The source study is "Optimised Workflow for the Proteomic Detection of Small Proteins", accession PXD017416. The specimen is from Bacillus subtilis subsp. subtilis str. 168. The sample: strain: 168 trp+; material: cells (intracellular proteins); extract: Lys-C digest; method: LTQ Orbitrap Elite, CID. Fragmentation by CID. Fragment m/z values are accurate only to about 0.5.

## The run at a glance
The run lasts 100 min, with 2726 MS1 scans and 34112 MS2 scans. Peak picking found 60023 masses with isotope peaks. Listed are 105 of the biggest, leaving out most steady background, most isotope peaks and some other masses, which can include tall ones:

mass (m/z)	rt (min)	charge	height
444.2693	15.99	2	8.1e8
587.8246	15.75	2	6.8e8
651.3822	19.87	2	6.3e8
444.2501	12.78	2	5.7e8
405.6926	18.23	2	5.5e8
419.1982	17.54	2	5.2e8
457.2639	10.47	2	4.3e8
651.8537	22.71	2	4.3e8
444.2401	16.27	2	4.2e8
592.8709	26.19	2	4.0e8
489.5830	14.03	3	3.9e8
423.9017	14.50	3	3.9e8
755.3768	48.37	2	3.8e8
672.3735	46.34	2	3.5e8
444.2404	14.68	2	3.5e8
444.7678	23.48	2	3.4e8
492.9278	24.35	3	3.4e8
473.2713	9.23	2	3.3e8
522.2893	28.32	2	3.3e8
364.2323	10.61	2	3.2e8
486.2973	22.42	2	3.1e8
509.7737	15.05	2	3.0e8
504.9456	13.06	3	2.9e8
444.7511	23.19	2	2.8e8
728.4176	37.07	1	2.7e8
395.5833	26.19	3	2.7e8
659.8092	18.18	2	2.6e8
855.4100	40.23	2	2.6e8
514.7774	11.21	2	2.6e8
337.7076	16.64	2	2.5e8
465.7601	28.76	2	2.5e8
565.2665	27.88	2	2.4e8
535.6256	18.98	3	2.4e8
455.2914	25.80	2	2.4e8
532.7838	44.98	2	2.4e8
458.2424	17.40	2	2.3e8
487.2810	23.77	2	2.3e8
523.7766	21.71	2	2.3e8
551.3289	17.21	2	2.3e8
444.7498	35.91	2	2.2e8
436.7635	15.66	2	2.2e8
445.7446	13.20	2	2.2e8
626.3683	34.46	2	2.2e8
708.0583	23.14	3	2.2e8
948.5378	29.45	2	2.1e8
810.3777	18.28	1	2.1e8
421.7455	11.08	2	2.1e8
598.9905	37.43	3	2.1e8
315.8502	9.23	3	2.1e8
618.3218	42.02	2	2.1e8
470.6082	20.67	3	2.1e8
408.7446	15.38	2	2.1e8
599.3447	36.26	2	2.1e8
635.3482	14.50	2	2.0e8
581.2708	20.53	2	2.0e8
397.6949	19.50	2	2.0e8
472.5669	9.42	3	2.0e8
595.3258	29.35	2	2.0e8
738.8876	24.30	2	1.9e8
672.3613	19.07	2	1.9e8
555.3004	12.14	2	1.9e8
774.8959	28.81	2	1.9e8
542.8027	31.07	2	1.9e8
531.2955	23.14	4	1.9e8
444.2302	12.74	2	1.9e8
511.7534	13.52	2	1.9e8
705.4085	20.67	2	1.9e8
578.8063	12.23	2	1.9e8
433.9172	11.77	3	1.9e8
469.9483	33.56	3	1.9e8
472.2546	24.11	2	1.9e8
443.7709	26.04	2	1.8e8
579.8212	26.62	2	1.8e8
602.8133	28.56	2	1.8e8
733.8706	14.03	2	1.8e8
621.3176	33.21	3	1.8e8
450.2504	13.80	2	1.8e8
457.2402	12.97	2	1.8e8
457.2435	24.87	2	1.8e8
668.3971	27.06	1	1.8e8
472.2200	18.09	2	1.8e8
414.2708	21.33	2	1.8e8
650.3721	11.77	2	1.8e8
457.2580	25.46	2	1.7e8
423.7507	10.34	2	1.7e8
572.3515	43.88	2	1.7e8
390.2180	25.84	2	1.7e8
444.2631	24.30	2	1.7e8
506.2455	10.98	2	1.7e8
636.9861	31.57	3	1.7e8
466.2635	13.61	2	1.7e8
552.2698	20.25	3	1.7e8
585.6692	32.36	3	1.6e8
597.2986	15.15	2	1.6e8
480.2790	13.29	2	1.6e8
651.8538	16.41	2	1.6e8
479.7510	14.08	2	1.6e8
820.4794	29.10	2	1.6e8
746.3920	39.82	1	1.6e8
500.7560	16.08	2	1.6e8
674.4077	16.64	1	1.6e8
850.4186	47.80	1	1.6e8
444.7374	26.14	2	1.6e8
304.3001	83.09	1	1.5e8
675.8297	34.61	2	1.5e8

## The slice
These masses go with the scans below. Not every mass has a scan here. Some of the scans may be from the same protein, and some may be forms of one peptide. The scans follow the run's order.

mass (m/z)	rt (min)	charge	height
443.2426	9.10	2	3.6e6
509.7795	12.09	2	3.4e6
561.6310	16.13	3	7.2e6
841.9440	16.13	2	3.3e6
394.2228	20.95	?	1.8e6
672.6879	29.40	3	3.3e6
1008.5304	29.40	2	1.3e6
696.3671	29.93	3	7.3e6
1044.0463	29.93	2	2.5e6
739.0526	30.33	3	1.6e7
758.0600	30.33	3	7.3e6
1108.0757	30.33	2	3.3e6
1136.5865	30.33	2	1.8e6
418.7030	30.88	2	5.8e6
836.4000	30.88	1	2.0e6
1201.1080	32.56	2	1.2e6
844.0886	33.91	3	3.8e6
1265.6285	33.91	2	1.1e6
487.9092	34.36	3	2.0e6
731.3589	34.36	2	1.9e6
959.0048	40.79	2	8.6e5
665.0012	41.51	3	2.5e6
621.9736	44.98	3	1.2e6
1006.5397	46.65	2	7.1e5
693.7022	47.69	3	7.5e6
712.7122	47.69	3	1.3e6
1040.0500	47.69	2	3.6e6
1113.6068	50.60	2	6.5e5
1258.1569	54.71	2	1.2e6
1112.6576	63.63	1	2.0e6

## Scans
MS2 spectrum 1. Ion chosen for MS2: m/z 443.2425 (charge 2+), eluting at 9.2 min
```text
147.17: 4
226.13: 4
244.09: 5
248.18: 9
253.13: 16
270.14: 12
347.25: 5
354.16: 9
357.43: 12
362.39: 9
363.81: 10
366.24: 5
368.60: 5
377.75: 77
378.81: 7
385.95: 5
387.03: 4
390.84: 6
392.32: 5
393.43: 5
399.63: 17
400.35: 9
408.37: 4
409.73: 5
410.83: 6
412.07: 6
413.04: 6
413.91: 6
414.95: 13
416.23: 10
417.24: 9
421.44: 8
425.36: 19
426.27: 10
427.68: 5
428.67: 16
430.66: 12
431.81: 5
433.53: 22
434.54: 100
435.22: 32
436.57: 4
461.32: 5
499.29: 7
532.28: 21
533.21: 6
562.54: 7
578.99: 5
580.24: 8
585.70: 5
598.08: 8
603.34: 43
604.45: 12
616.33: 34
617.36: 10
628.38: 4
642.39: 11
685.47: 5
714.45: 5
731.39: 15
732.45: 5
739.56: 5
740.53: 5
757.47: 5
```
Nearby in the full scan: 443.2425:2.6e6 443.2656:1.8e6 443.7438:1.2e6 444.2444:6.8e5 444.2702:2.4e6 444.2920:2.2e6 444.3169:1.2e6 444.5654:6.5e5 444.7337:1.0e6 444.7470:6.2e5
Annotated peaks: y1 (147.17); y2 (248.18); y3 (347.25); b4 (354.16); y7++ (366.24); y8++ (414.95); precursor-H2O++ (434.54); precursor-NH3++ (435.22); y4 (461.32); y5 (532.28); y5 iso1 (533.21); y6 (603.34); y6 iso1 (604.45); y7-NH3 (714.45); y7 (731.39); y7 iso1 (732.45)
Proposed peptide: GPQAANVTK, almost certain, 99%

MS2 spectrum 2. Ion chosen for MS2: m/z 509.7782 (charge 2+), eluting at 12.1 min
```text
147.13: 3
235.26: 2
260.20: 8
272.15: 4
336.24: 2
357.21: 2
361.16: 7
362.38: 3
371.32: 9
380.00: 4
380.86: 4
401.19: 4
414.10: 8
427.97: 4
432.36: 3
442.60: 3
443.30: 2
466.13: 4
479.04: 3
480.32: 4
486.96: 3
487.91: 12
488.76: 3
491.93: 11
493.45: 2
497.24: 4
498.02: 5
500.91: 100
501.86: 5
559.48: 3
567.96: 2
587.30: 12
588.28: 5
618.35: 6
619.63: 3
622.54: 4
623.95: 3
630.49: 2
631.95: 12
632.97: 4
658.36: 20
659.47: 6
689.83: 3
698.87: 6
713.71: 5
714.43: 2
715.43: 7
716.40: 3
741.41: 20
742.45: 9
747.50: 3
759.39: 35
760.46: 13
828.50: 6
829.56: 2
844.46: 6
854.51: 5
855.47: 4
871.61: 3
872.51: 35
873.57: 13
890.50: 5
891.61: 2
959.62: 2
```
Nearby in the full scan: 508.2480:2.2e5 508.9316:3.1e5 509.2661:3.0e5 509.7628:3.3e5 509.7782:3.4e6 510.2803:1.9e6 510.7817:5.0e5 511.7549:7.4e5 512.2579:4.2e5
Annotated peaks: y1 (147.13); y2 (260.20); b2 (272.15); y3 (361.16); b7-H2O++ (371.32); b3 (401.19); y4 (432.36); precursor-H2O++ (500.91); b5 (587.30); b5 iso1 (588.28); y6 (618.35); b6 (658.36); b6 iso1 (659.47); b7-H2O (741.41); b7-H2O iso1 (742.45); y7 (747.50); b7 (759.39); b7 iso1 (760.46); b8-H2O (854.51); b8 (872.51); b8 iso1 (873.57)
Proposed peptide: RDESVATLK, almost certain, 99%

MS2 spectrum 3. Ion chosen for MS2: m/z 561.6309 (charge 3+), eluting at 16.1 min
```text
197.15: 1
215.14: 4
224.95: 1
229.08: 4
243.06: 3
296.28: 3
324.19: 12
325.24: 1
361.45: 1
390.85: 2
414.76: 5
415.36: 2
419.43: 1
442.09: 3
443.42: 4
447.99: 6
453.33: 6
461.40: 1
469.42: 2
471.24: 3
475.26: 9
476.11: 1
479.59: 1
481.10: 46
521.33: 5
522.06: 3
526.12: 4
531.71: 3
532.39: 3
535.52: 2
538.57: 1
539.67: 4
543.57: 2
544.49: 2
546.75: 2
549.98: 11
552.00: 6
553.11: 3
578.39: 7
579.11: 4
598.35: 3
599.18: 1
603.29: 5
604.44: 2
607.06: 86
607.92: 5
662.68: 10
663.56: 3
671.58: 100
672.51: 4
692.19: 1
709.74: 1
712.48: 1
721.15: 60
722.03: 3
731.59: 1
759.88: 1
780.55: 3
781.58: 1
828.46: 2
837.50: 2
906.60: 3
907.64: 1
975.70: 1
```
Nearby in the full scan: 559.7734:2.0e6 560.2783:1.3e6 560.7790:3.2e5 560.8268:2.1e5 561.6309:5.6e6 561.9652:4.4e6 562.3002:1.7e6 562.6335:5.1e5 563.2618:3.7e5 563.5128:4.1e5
Annotated peaks: a2 (215.14); b2 (243.06); b3-H2O (324.19); y8++ (414.76); b4-H2O (453.33); b4 (471.24); y14-H2O+++ or y14-NH3+++ (475.26); y14+++ (481.10); y10++ (521.33); y5 (532.39); y11++ (578.39); y12++ (607.06); y13-H2O++ or y13-NH3++ (662.68); y13++ (671.58); y14++ (721.15); b8-H2O (837.50)
Proposed peptide: EIVEGNRGPQAANVTK, almost certain, 99%

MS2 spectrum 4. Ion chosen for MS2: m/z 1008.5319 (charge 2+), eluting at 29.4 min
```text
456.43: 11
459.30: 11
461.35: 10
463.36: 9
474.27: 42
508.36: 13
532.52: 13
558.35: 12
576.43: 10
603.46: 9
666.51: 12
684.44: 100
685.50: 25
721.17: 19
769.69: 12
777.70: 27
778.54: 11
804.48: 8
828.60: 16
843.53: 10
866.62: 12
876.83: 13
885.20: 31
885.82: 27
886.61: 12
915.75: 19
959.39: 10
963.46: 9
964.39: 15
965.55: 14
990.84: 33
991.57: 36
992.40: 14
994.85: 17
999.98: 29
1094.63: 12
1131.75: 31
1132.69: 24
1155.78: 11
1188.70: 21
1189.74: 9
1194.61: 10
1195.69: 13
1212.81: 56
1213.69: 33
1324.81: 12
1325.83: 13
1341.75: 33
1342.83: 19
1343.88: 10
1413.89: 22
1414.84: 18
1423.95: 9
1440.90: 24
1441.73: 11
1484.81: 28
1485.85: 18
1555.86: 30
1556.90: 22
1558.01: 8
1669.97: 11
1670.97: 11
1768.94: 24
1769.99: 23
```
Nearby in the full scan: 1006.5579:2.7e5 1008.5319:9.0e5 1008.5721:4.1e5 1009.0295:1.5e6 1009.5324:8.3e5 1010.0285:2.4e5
Relative to scan 3, this peptide measures about 333.18 Da heavier. Recurring here: that scan's y5 and y14++. Moved by the same mass: that scan's b2 to 576.43 (b5 here), b4 to 804.48 (b7 here).
Annotated peaks: y4 (461.35); b4 (463.36); y5 (532.52); b5-H2O (558.35); b5 (576.43); y6 (603.46); y14++ (721.17); y15++ (777.70); b7 (804.48); y8 (828.60); b8-H2O (843.53); b17++ or y9 (885.20); y17++ (915.75); y18++ (959.39); b10 (1131.75); b10 iso1 (1132.69); y11 (1155.78); b11 (1188.70); b11 iso1 (1189.74); y12-NH3 (1195.69); y12 (1212.81); y12 iso1 (1213.69); y13-NH3 (1324.81); y13 (1341.75); y13 iso1 (1342.83); b13 (1413.89); b13 iso1 (1414.84); y14 (1440.90); y14 iso1 (1441.73); b14 (1484.81); b14 iso1 (1485.85); b15 (1555.86); b15 iso1 (1556.90); b16 (1669.97); b16 iso1 (1670.97); b17 (1768.94); b17 iso1 (1769.99)
Proposed peptide: VSFEIVEGNRGPQAANVTK, almost certain, 99%

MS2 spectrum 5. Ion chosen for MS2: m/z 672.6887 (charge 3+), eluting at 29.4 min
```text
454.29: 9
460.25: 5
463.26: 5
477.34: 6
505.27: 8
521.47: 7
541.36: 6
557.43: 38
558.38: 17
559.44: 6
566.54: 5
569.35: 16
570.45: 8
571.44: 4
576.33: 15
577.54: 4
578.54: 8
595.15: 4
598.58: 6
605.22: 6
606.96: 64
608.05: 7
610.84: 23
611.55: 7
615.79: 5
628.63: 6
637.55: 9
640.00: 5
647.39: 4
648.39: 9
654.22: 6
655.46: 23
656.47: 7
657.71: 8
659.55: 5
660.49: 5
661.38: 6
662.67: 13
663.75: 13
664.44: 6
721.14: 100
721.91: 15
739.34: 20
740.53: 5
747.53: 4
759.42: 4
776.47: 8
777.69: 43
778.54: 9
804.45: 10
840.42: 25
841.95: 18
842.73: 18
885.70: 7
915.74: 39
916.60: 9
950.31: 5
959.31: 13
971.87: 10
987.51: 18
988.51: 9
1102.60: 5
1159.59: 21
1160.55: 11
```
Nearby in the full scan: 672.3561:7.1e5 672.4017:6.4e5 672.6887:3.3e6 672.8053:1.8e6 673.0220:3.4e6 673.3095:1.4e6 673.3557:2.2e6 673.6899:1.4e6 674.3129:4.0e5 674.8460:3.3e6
Same neutral mass as scan 4, in a different charge state and at about the same time. Recurring here: that scan's b4, b5, b7, y14++, y15++, y17++ and y18++.
Annotated peaks: b4 (463.26); y10++ (521.47); b10-H2O++ (557.43); b10++ (566.54); b5 (576.33); y11++ (578.54); y12++ (606.96); y17+++ (610.84); y14++ (721.14); y15++ (777.69); b7 (804.45); y16++ (841.95); y17++ (915.74); y18++ (959.31)
Proposed peptide: VSFEIVEGNRGPQAANVTK, almost certain, 99%

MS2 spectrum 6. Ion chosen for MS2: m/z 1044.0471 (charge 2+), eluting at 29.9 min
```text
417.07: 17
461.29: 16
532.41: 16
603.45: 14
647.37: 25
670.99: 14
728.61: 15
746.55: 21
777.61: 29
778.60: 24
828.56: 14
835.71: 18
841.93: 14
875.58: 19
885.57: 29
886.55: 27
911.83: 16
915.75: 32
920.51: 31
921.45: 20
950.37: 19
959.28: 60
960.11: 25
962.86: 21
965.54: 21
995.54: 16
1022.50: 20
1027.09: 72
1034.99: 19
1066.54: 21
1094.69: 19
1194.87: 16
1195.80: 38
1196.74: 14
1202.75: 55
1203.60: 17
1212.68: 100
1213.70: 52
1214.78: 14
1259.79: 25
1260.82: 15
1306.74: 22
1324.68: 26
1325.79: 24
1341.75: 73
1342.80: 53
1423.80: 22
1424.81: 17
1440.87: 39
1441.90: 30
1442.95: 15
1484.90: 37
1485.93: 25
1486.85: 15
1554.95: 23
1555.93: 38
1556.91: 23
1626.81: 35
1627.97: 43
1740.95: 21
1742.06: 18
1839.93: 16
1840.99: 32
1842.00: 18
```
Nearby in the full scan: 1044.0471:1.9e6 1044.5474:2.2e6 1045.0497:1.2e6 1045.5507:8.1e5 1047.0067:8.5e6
Compared with scan 4, the neutral mass is about 71.03 Da heavier. Shared peaks include scan 4's y6, y8, y12, y13, y14, y15++, y17++ and y18++. Shifted by that mass: that scan's b5 to 647.37 (b6 here), b7 to 875.58 (b8 here), b10 to 1202.75 (b11 here), b11 to 1259.79 (b12 here), b13 to 1484.90 (b14 here).
Annotated peaks: y4 (461.29); y5 (532.41); y6 (603.45); b6 (647.37); b7-H2O (728.61); b7 (746.55); y15++ (777.61); y8 (828.56); b8 (875.58); y9 (885.57); y17++ (915.75); b18++ (920.51); y18++ (959.28); precursor-H2O++ (1034.99); b11 (1202.75); b11 iso1 (1203.60); y12 (1212.68); y12 iso1 (1213.70); b12 (1259.79); b12 iso1 (1260.82); y13-NH3 (1324.68); y13-NH3 iso1 (1325.79); y13 (1341.75); y13 iso1 (1342.80); y14-NH3 (1423.80); y14-NH3 iso1 (1424.81); y14 (1440.87); y14 iso1 (1441.90); b14 (1484.90); b14 iso1 (1485.93); b15 (1555.93); b15 iso1 (1556.91); b16 (1626.81); b16 iso1 (1627.97); b17 (1740.95); b17 iso1 (1742.06); b18 (1839.93)
Proposed peptide: AVSFEIVEGNRGPQAANVTK, almost certain, 99%

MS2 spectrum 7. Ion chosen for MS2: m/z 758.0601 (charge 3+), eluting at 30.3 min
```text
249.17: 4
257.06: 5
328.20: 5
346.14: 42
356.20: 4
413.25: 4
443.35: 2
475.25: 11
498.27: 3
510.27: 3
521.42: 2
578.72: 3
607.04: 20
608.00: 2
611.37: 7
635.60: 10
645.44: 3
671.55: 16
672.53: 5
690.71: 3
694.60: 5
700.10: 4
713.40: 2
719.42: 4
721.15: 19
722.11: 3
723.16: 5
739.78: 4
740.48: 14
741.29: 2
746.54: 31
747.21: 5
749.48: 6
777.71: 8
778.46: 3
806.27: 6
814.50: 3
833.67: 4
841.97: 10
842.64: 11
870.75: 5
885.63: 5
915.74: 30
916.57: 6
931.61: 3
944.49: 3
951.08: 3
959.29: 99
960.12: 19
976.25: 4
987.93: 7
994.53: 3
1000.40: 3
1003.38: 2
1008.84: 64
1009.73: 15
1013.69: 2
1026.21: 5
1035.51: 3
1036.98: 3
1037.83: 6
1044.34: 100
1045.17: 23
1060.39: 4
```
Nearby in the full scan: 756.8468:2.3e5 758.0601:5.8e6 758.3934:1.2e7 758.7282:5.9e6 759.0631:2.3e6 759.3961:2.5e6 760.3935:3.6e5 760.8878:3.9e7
Relative to scan 6, the neutral mass is about 185.08 Da heavier. Recurring here: that scan's y15++, y17++ and y18++. Moved by the same mass: that scan's b7 to 931.61 (b9 here), b8 to 1060.39 (b10 here).
Annotated peaks: b3 (257.06); b4 (356.20); y12++ (607.04); y13++ (671.55); b13++ (694.60); y7-H2O (713.40); b7 (719.42); y14++ (721.15); y15++ (777.71); b8-H2O (814.50); y16++ (841.97); y17++ (915.74); b9 (931.61); y18++ (959.29); y19++ (1008.84); y20++ (1044.34); b10 (1060.39)
Proposed peptide: GQAVSFEIVEGNRGPQAANVTK, almost certain, 99%

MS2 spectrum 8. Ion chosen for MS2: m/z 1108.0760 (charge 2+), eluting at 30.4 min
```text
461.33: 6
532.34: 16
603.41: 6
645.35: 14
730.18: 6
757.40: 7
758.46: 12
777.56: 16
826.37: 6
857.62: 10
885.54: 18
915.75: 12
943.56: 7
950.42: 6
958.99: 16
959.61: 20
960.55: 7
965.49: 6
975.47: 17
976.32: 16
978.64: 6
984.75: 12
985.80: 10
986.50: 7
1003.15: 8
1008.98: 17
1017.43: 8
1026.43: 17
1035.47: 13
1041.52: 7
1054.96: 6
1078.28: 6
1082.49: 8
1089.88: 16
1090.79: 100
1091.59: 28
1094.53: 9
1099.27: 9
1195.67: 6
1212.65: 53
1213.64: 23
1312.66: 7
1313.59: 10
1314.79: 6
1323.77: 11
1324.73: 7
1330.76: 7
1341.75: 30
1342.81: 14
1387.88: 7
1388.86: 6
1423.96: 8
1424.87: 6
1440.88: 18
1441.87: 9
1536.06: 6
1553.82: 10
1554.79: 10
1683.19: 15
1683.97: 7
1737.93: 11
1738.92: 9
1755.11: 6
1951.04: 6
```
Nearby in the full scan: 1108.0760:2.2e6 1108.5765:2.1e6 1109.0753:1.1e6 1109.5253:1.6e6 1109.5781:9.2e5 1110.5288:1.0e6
Relative to scan 7, the neutral mass is about 57.02 Da lighter. The two peak together, so the shorter may have broken off the longer in the ion source. Recurring here: scan 7's y15++, y17++ and y18++.
Annotated peaks: y4 (461.33); y5 (532.34); y6 (603.41); b6-NH3 (645.35); b7-H2O (757.40); b7-NH3 (758.46); y15++ (777.56); b8-NH3 (857.62); y9 (885.54); y17++ (915.75); y18++ (958.99); a9 (975.47); b19++ (984.75); b9-NH3 (986.50); y10 (1041.52); precursor-H2O++ (1099.27); y12-NH3 (1195.67); y12 (1212.65); y12 iso1 (1213.64); b12-H2O (1312.66); y13-H2O (1323.77); b12 (1330.76); y13 (1341.75); y13 iso1 (1342.81); b13 (1387.88); b13 iso1 (1388.86); y14 (1440.88); y14 iso1 (1441.87); y15 (1553.82); y15 iso1 (1554.79); b17-NH3 (1737.93); b17-NH3 iso1 (1738.92); b17 (1755.11); b19-NH3 (1951.04)
Proposed peptide: QAVSFEIVEGNRGPQAANVTK, almost certain, 99%

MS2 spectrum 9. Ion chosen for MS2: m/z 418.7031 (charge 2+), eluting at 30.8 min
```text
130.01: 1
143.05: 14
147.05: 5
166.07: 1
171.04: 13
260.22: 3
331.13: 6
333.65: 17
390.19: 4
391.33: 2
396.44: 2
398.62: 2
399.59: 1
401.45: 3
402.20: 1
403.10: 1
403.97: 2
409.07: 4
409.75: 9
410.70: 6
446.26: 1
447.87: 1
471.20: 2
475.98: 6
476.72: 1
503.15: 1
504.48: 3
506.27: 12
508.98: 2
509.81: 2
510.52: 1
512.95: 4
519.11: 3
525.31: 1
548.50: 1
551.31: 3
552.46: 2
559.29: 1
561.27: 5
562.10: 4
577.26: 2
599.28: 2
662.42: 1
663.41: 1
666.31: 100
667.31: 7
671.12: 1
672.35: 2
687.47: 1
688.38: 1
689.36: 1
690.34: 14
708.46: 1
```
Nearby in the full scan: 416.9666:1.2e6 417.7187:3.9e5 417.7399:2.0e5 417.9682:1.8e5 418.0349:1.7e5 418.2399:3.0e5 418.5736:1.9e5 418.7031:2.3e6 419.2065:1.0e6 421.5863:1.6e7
Annotated peaks: y1 (147.05); y3 (331.13); precursor-H2O++ (409.75); b4 (506.27); b6-H2O (672.35); b6 (690.34)
Proposed peptide: QMMDALK, almost certain, 98%

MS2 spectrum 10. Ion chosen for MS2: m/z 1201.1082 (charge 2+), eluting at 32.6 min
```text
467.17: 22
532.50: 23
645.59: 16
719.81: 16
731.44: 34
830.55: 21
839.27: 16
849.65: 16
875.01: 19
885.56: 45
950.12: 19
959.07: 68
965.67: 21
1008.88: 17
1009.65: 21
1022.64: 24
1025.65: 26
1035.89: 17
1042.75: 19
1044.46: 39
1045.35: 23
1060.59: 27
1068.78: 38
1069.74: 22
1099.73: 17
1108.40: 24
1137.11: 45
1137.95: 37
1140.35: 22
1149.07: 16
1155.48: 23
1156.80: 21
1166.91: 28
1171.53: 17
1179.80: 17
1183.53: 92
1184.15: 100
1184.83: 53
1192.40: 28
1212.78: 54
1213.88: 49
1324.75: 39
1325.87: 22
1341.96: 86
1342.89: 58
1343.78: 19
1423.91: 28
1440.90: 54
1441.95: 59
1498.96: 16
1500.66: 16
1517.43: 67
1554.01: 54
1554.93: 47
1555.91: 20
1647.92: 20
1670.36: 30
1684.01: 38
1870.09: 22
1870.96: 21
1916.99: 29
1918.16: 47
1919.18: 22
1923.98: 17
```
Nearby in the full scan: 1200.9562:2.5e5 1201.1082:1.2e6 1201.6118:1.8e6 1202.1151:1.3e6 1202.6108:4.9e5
Against scan 7, this peptide measures about 129.04 Da heavier. Shared peaks include scan 7's y18++, y19++ and y20++. Moved by the same mass: scan 7's b9 to 1060.59 (b10 here).
Annotated peaks: b5-H2O (467.17); y5 (532.50); y7 (731.44); b8-H2O (830.55); y9 (885.56); y18-H2O++ (950.12); y18++ (959.07); y19++ (1008.88); b10-H2O (1042.75); y20++ (1044.46); b10 (1060.59); y21++ (1108.40); y11 (1155.48); b11-H2O (1171.53); precursor-H2O++ (1192.40); y12 (1212.78); y12 iso1 (1213.88); y13 (1341.96); y13 iso1 (1342.89); y14-NH3 (1423.91); y14 (1440.90); y14 iso1 (1441.95); b14-H2O (1498.96); y15 (1554.01); y15 iso1 (1554.93); b18 (1870.09); b18 iso1 (1870.96); y18 (1916.99); b19-NH3 (1923.98)
Proposed peptide: EGQAVSFEIVEGNRGPQAANVTK, almost certain, 99%

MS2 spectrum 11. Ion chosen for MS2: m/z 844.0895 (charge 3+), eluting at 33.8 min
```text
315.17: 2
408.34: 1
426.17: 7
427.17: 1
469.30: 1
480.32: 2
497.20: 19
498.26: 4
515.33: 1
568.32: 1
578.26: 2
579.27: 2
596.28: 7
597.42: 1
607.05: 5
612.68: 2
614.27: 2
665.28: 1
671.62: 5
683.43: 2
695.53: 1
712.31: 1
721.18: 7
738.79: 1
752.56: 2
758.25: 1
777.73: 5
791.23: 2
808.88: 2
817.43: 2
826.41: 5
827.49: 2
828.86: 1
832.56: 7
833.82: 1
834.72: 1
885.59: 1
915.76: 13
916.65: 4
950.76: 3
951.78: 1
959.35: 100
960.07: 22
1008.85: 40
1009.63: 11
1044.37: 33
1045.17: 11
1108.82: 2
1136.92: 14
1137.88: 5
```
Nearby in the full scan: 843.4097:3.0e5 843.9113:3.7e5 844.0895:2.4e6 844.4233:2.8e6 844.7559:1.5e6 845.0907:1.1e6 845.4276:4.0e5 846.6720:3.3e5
Relative to scan 7, this peptide measures about 258.09 Da heavier. Recurring here: scan 7's y12++, y13++, y14++, y15++, y17++, y19++ and y20++.
Annotated peaks: b4-H2O (426.17); b4-H2O iso1 (427.17); b5-H2O (497.20); b6-H2O (596.28); b6-H2O iso1 (597.42); y12++ (607.05); y13++ (671.62); y14++ (721.18); y15++ (777.73); y17++ (915.76); y18++ or b9-H2O (959.35); y19++ (1008.85); y20++ (1044.37); y22++ (1136.92)
Proposed peptide: EEGQAVSFEIVEGNRGPQAANVTK, almost certain, 99%

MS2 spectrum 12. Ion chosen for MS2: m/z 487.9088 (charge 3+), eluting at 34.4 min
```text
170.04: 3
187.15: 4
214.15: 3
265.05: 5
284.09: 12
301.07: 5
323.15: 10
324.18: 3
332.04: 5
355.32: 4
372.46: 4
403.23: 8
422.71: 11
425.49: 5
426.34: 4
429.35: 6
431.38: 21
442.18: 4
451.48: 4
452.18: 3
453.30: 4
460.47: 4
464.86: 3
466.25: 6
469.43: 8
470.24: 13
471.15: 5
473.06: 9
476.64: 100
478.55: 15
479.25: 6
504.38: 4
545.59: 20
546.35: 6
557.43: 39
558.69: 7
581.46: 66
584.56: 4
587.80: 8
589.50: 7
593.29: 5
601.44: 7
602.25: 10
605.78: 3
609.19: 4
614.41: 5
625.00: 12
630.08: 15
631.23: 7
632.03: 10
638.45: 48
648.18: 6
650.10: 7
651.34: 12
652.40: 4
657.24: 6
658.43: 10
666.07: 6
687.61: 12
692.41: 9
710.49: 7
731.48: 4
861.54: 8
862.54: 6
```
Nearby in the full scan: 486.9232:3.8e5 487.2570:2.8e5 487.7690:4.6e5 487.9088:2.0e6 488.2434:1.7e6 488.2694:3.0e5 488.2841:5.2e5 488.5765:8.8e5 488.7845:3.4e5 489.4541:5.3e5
Annotated peaks: b2-NH3 (284.09); b2 (301.07); y7++ (422.71); b4-NH3 (470.24); b4-NH3 iso1 (471.15); y9++ (545.59); y10++ (581.46); y5 (602.25); y11++ (638.45); b11++ (658.43)
Proposed peptide: WNADMIEEVARK, almost certain, 99%

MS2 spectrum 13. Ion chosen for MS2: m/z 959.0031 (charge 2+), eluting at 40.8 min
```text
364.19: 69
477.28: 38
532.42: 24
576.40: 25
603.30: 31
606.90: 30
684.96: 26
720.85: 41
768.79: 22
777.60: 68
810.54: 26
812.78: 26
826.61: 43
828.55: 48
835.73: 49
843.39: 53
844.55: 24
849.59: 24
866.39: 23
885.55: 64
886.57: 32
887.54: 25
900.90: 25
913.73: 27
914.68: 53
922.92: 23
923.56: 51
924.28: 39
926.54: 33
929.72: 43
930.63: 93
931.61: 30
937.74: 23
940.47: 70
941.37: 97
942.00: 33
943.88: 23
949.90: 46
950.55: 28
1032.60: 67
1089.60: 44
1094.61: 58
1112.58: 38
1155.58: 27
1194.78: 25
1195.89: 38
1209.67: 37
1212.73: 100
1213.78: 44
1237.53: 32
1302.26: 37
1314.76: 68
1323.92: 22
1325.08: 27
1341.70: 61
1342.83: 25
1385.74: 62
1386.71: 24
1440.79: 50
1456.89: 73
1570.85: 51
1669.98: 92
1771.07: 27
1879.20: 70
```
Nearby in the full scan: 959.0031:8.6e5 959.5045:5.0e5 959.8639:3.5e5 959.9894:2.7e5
Compared with scan 5, this peptide measures about 99.05 Da lighter. The peaks in common include that scan's y12++ and y15++. Shifted by that mass: scan 5's b4 to 364.19 (b3 here), b5 to 477.28 (b4 here).
Annotated peaks: b3 (364.19); b4 (477.28); y5 (532.42); b5 (576.40); y6 (603.30); y12++ (606.90); y15-H2O++ (768.79); y15++ (777.60); y8-H2O (810.54); y8 (828.55); b16++ (835.73); y9 (885.55); y9 iso1 (886.57); precursor-H2O++ (949.90); b9 (1032.60); b10 (1089.60); y11 (1155.58); y12-H2O (1194.78); y12 (1212.73); y12 iso1 (1213.78); b12 (1314.76); y13 (1341.70); y13 iso1 (1342.83); b13 (1385.74); b13 iso1 (1386.71); y14 (1440.79); b14 (1456.89); b15 (1570.85); b16 (1669.98); b17 (1771.07)
Proposed peptide: SFEIVEGNRGPQAANVTK, highly likely, 90%

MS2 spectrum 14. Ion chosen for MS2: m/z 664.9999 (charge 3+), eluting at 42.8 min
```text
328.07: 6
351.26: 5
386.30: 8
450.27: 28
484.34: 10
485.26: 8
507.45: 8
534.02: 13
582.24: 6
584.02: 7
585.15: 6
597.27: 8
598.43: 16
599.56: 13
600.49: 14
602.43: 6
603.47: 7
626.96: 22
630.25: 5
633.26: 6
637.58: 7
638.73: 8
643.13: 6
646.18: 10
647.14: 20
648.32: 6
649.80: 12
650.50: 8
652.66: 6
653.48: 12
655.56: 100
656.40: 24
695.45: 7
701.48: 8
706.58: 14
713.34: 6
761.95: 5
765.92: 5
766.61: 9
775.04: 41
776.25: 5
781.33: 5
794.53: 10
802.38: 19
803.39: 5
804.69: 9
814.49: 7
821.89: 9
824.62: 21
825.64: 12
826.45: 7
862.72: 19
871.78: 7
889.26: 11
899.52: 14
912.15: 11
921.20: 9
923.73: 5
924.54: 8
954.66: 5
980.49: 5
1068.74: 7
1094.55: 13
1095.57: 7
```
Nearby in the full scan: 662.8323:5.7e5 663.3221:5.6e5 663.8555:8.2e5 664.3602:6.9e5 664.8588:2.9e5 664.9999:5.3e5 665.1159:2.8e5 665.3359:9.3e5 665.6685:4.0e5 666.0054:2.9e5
Annotated peaks: b3-H2O (328.07); y7++ (450.27); y8++ (507.45); b5 (582.24); y9++ (600.49); y15+++ (626.96); y10++ (649.80); b6 (695.45); y11++ (706.58); y12++ (775.04); b7 (794.53); y6 (802.38); y6 iso1 (803.39); y13++ (824.62); y14++ (889.26); y7 (899.52); b8 (980.49); b9 (1094.55); b9 iso1 (1095.57)
Proposed peptide: DTEVHIVWNPPWTRDK, almost certain, 99%

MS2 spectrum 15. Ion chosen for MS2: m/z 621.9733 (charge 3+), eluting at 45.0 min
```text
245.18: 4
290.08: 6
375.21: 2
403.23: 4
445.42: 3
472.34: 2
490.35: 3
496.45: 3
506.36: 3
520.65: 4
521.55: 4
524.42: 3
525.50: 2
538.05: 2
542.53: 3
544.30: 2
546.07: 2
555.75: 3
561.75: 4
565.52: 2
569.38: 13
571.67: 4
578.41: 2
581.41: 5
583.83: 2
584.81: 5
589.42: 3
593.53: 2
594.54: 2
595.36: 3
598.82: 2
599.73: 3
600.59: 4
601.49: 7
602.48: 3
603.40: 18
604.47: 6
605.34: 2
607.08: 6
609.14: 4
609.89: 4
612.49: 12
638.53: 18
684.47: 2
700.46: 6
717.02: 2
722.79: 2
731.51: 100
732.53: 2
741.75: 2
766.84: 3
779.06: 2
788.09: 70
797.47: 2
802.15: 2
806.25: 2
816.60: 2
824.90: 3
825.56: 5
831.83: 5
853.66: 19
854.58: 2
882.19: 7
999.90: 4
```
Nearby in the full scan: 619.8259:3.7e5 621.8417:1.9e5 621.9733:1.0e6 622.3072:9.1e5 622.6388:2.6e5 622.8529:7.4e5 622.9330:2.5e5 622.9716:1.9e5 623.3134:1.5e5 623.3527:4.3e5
Annotated peaks: b3 (290.08); b4 (403.23); y14+++ (569.38); b5 (589.42); y11++ (638.53); y6 or y12++ (731.51); y13++ (788.09); y14++ (853.66)
Proposed peptide: TGMLWNADMIEEVARK, almost certain, 99%

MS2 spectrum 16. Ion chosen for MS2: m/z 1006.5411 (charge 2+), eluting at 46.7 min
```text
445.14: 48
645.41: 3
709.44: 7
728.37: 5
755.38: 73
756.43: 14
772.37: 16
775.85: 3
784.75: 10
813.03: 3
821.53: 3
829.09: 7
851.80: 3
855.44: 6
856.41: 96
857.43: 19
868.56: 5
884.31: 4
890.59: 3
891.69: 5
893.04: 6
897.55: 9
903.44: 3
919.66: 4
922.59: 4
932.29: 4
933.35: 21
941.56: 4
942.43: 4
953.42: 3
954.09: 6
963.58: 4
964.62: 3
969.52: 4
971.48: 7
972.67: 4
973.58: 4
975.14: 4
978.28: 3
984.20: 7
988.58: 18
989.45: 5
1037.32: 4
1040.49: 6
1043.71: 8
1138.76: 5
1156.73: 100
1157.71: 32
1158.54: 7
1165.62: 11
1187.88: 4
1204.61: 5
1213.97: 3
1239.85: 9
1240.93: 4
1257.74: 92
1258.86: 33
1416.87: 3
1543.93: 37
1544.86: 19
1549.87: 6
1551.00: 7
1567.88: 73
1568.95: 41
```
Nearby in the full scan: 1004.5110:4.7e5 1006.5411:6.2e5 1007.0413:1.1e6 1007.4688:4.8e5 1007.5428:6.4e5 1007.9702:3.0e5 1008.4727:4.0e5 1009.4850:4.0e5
Annotated peaks: y4 (445.14); y7 (755.38); y7 iso1 (756.43); y14++ (772.37); b14++ (784.75); y15++ (829.09); y8 (856.41); y8 iso1 (857.43); b16++ (897.55); b17++ or y17-H2O++ (933.35); y9 (969.52); y10 (1040.49); b9 (1043.71); b10-H2O (1138.76); b10 (1156.73); b10 iso1 (1157.71); b11-H2O (1239.85); b11-H2O iso1 (1240.93); b11 (1257.74); b11 iso1 (1258.86); y14 (1543.93); y14 iso1 (1544.86); b14-H2O (1549.87); b14-NH3 (1551.00); b14 (1567.88); b14 iso1 (1568.95)
Proposed peptide: ELLIPRSYAITPNVPEAE, almost certain, 99%

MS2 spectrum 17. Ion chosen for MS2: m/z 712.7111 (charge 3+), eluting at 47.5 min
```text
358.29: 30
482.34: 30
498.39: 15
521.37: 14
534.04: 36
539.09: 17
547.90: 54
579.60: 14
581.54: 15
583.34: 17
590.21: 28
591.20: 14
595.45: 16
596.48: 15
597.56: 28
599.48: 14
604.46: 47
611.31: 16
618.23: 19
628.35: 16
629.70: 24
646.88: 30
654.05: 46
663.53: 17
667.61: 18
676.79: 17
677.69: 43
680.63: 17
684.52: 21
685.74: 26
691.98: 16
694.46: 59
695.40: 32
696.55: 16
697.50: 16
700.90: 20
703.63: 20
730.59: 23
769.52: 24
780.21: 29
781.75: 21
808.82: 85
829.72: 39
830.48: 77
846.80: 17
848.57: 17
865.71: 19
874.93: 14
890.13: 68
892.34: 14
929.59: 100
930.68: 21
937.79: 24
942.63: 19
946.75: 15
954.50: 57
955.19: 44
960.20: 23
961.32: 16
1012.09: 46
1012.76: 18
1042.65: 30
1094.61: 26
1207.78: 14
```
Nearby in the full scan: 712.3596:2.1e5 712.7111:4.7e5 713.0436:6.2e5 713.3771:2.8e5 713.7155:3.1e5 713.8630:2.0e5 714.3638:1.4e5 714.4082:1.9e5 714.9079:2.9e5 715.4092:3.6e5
Annotated peaks: b3 or y6++ (358.29); b8++ (498.39); b4 (521.37); b9++ (547.90); b10-H2O++ (595.45); b10++ (604.46); b11++ (654.05); y13++ (780.21); y14++ (808.82); y7 (830.48); y15++ (890.13); y8 (929.59); y8 iso1 (930.68); y16++ (954.50); b16++ (960.20); y17++ (1012.09); y9 (1042.65); b9 (1094.61); b10 (1207.78)
Proposed peptide: IDEYGFNRVIVDPVM(cam)IAK, about even, 55%; else IDEYGFNRVIVD(cam)PVMIAK, less likely, 10%
Same sequence; the site is what is uncertain.

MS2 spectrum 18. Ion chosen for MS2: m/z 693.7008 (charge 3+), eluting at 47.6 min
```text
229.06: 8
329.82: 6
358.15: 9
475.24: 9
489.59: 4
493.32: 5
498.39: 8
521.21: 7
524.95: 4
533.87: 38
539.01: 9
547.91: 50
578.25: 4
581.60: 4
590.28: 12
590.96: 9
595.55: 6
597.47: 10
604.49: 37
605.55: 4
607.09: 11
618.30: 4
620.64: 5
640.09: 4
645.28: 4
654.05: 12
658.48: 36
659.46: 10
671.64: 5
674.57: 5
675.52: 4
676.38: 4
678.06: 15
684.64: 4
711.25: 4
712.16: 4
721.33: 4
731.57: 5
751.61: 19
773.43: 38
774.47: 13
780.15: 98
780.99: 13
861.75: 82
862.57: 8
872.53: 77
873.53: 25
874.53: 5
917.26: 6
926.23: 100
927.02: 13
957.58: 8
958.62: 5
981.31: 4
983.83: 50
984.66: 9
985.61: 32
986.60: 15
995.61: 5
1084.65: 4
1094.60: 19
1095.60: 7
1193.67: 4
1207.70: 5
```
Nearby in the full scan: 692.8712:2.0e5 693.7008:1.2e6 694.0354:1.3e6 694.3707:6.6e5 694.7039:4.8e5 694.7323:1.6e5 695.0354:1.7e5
Annotated peaks: b2 (229.06); y6++ (329.82); b3 (358.15); b8++ (498.39); b4 (521.21); y10-H2O++ (533.87); b9-H2O++ (539.01); b9++ (547.91); b5 (578.25); b10++ (604.49); b11++ (654.05); y6 (658.48); y6 iso1 (659.46); y12++ (678.06); y13++ (751.61); y7 (773.43); y7 iso1 (774.47); y14++ (780.15); y15++ (861.75); y8 (872.53); y8 iso1 (873.53); y16++ (926.23); y17++ (983.83); y9 (985.61); y9 iso1 (986.60); b8 (995.61); y10 (1084.65); b9 (1094.60); b9 iso1 (1095.60); b10 (1207.70)
Proposed peptide: IDEYGFNRVIVDPVMIAK, almost certain, 99%

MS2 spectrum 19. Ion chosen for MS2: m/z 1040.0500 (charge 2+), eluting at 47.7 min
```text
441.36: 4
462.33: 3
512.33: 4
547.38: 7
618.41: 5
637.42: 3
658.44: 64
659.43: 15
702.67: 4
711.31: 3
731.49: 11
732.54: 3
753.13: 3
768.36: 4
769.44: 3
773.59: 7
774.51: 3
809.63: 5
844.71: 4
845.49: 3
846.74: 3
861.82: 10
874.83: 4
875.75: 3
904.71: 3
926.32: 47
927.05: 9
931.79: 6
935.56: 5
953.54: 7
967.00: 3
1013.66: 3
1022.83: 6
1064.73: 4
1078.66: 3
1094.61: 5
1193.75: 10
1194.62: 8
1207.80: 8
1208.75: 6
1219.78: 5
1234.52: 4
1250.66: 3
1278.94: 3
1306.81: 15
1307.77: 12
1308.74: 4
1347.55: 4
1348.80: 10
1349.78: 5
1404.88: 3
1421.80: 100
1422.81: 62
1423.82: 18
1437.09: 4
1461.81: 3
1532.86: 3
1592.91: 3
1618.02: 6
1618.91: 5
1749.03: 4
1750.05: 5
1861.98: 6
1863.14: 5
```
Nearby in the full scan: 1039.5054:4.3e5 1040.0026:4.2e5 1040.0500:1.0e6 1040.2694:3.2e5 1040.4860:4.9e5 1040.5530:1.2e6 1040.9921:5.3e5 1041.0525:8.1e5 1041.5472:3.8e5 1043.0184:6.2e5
The same neutral mass as scan 18, at another charge and at about the same time. The peaks in common include that scan's b9, b10, y6, y7, y15++ and y16++.
Annotated peaks: y4 (462.33); y6 (658.44); y6 iso1 (659.43); y7 (773.59); y7 iso1 (774.51); y15++ (861.82); y16++ (926.32); b9 (1094.61); b10 (1207.80); b10 iso1 (1208.75); b11 (1306.81); b11 iso1 (1307.77); b12-NH3 (1404.88); b12 (1421.80); b12 iso1 (1422.81); b14 (1618.02); b14 iso1 (1618.91); b15 (1749.03); b15 iso1 (1750.05); b16 (1861.98); b16 iso1 (1863.14)
Proposed peptide: IDEYGFNRVIVDPVMIAK, almost certain, 99%

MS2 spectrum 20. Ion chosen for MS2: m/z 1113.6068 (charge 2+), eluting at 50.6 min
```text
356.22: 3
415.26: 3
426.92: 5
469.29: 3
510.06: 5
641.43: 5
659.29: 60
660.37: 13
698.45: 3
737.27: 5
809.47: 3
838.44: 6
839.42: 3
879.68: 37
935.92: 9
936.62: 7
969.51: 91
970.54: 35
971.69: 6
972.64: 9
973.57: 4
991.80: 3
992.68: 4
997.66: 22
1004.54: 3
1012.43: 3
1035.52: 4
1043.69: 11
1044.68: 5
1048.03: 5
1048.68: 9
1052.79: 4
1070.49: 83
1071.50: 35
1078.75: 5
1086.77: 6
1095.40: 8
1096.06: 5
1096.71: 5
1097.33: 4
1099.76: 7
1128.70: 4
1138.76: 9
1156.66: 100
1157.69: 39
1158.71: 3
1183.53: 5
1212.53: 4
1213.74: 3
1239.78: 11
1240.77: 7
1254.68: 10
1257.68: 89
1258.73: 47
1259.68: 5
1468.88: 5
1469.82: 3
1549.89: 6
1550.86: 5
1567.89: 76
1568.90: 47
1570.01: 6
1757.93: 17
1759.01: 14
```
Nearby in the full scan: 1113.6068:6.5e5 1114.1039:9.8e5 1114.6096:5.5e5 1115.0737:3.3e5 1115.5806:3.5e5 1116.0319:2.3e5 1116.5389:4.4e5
Relative to scan 16, this peptide measures about 214.13 Da heavier. Shared peaks include scan 16's b9, b10, b11 and b14. Moved by the same mass: that scan's y4 to 659.29 (y6 here), y7 to 969.51 (y9 here), y8 to 1070.49 (y10 here), y9 to 1183.53 (y11 here), y10 to 1254.68 (y12 here).
Annotated peaks: b3 (356.22); y4-H2O (415.26); b4 (469.29); y6-H2O (641.43); y6 (659.29); y6 iso1 (660.37); b7 (809.47); y16++ (879.68); y17++ (935.92); y9 (969.51); y9 iso1 (970.54); b8 (972.64); b8 iso1 (973.57); y18++ (992.68); b18++ (997.66); b9 (1043.69); b9 iso1 (1044.68); b19++ (1048.03); y10 (1070.49); y10 iso1 (1071.50); a10 (1128.70); b10-H2O (1138.76); b10 (1156.66); b10 iso1 (1157.69); y11 (1183.53); b11-H2O (1239.78); y12 (1254.68); b11 (1257.68); b11 iso1 (1258.73); b13 (1468.88); b13 iso1 (1469.82); b14-H2O (1549.89); b14 (1567.89); b14 iso1 (1568.90); y16 (1757.93); y16 iso1 (1759.01)
Proposed peptide: ELLIPRSYAITPNVPEAETL, almost certain, 99%

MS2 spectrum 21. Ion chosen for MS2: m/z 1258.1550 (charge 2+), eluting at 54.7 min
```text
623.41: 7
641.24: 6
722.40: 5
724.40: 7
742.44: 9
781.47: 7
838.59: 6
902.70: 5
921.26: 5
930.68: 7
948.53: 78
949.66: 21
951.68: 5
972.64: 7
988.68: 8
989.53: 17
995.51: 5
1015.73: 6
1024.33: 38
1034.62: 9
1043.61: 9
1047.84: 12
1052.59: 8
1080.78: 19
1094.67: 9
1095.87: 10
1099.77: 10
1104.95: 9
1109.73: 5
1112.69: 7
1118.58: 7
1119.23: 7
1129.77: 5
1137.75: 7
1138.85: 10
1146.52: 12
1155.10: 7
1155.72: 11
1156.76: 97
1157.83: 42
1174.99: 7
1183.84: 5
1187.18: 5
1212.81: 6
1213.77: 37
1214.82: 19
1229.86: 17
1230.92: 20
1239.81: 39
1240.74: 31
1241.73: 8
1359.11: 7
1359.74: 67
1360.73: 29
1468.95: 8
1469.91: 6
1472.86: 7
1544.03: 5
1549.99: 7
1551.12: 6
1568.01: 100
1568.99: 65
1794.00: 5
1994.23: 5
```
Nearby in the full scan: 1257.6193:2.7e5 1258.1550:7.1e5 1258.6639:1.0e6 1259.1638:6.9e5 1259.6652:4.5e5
Against scan 20, the neutral mass is about 289.10 Da heavier. Recurring here: that scan's b8, b9, b10, b13 and b14. Shifted by that mass, divided by the ion's charge: that scan's y6 to 948.53 (y9 here), y10 to 1359.74 (y13 here), y11 to 1472.86 (y14 here), y16++ to 1024.33 (y19++ here), y17++ to 1080.78 (y20++ here).
Annotated peaks: y7 (722.40); a7 (781.47); y9 (948.53); y9 iso1 (949.66); b8 (972.64); b18-H2O++ (988.68); a9 (1015.73); y19++ (1024.33); b9 (1043.61); y20++ (1080.78); b20++ (1104.95); b10-H2O (1138.85); b10 (1156.76); b10 iso1 (1157.83); b22++ (1183.84); a11 (1229.86); b11-H2O (1239.81); b11-H2O iso1 (1240.74); y13 (1359.74); y13 iso1 (1360.73); b13 (1468.95); b13 iso1 (1469.91); y14 (1472.86); b14-H2O (1549.99); b14-H2O iso1 (1551.12); b14 (1568.01); b14 iso1 (1568.99); b18 (1994.23)
Proposed peptide: ELLIPRSYAITPNVPEAETLTGM, almost certain, 99%

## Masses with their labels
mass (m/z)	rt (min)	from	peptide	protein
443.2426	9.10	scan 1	GPQAANVTK	cspB
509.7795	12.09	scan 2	RDESVATLK	thiD
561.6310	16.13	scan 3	EIVEGNRGPQAANVTK	cspB
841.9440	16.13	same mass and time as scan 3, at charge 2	EIVEGNRGPQAANVTK	cspB
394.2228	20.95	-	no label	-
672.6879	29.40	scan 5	VSFEIVEGNRGPQAANVTK	cspB
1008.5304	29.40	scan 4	VSFEIVEGNRGPQAANVTK	cspB
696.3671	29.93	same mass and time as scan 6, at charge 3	AVSFEIVEGNRGPQAANVTK	cspB
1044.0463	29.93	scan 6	AVSFEIVEGNRGPQAANVTK	cspB
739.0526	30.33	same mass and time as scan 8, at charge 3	QAVSFEIVEGNRGPQAANVTK	cspB
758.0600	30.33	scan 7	GQAVSFEIVEGNRGPQAANVTK	cspB
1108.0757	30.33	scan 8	QAVSFEIVEGNRGPQAANVTK	cspB
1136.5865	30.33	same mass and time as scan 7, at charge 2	GQAVSFEIVEGNRGPQAANVTK	cspB
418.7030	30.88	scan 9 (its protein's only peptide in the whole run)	QMMDALK	ribT (rests on one peptide)
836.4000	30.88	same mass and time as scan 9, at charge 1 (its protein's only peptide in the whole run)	QMMDALK	ribT (rests on one peptide)
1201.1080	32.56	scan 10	EGQAVSFEIVEGNRGPQAANVTK	cspB
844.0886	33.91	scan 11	EEGQAVSFEIVEGNRGPQAANVTK	cspB
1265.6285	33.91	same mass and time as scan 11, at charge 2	EEGQAVSFEIVEGNRGPQAANVTK	cspB
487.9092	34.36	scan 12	WNADMIEEVARK	thiD
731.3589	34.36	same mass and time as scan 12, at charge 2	WNADMIEEVARK	thiD
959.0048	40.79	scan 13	SFEIVEGNRGPQAANVTK	cspB
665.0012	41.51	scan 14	DTEVHIVWNPPWTRDK	yitW
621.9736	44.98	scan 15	TGMLWNADMIEEVARK	thiD
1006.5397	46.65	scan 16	ELLIPRSYAITPNVPEAE	thiD
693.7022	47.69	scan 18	IDEYGFNRVIVDPVMIAK	thiD
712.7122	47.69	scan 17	IDEYGFNRVIVDPVM(cam)IAK (uncertain)	thiD, if the peptide is right
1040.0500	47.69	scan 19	IDEYGFNRVIVDPVMIAK	thiD
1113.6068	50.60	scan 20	ELLIPRSYAITPNVPEAETL	thiD
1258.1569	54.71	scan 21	ELLIPRSYAITPNVPEAETLTGM	thiD
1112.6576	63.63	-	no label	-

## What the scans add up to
- Scans 1, 3, 4, 5, 6, 7, 8, 10, 11 and 13: 9 peptides of Cold shock protein CspB (cspB, P32081). These scans cover residues 42-65 of its 67 residues.
- Scans 2, 12, 15, 16, 18, 19, 20 and 21: 7 peptides of Hydroxymethylpyrimidine/phosphomethylpyrimidine kinase (thiD, O31620). These scans cover residues 78-111 and 118-149 of its 271 residues. Scan 17 may belong here too.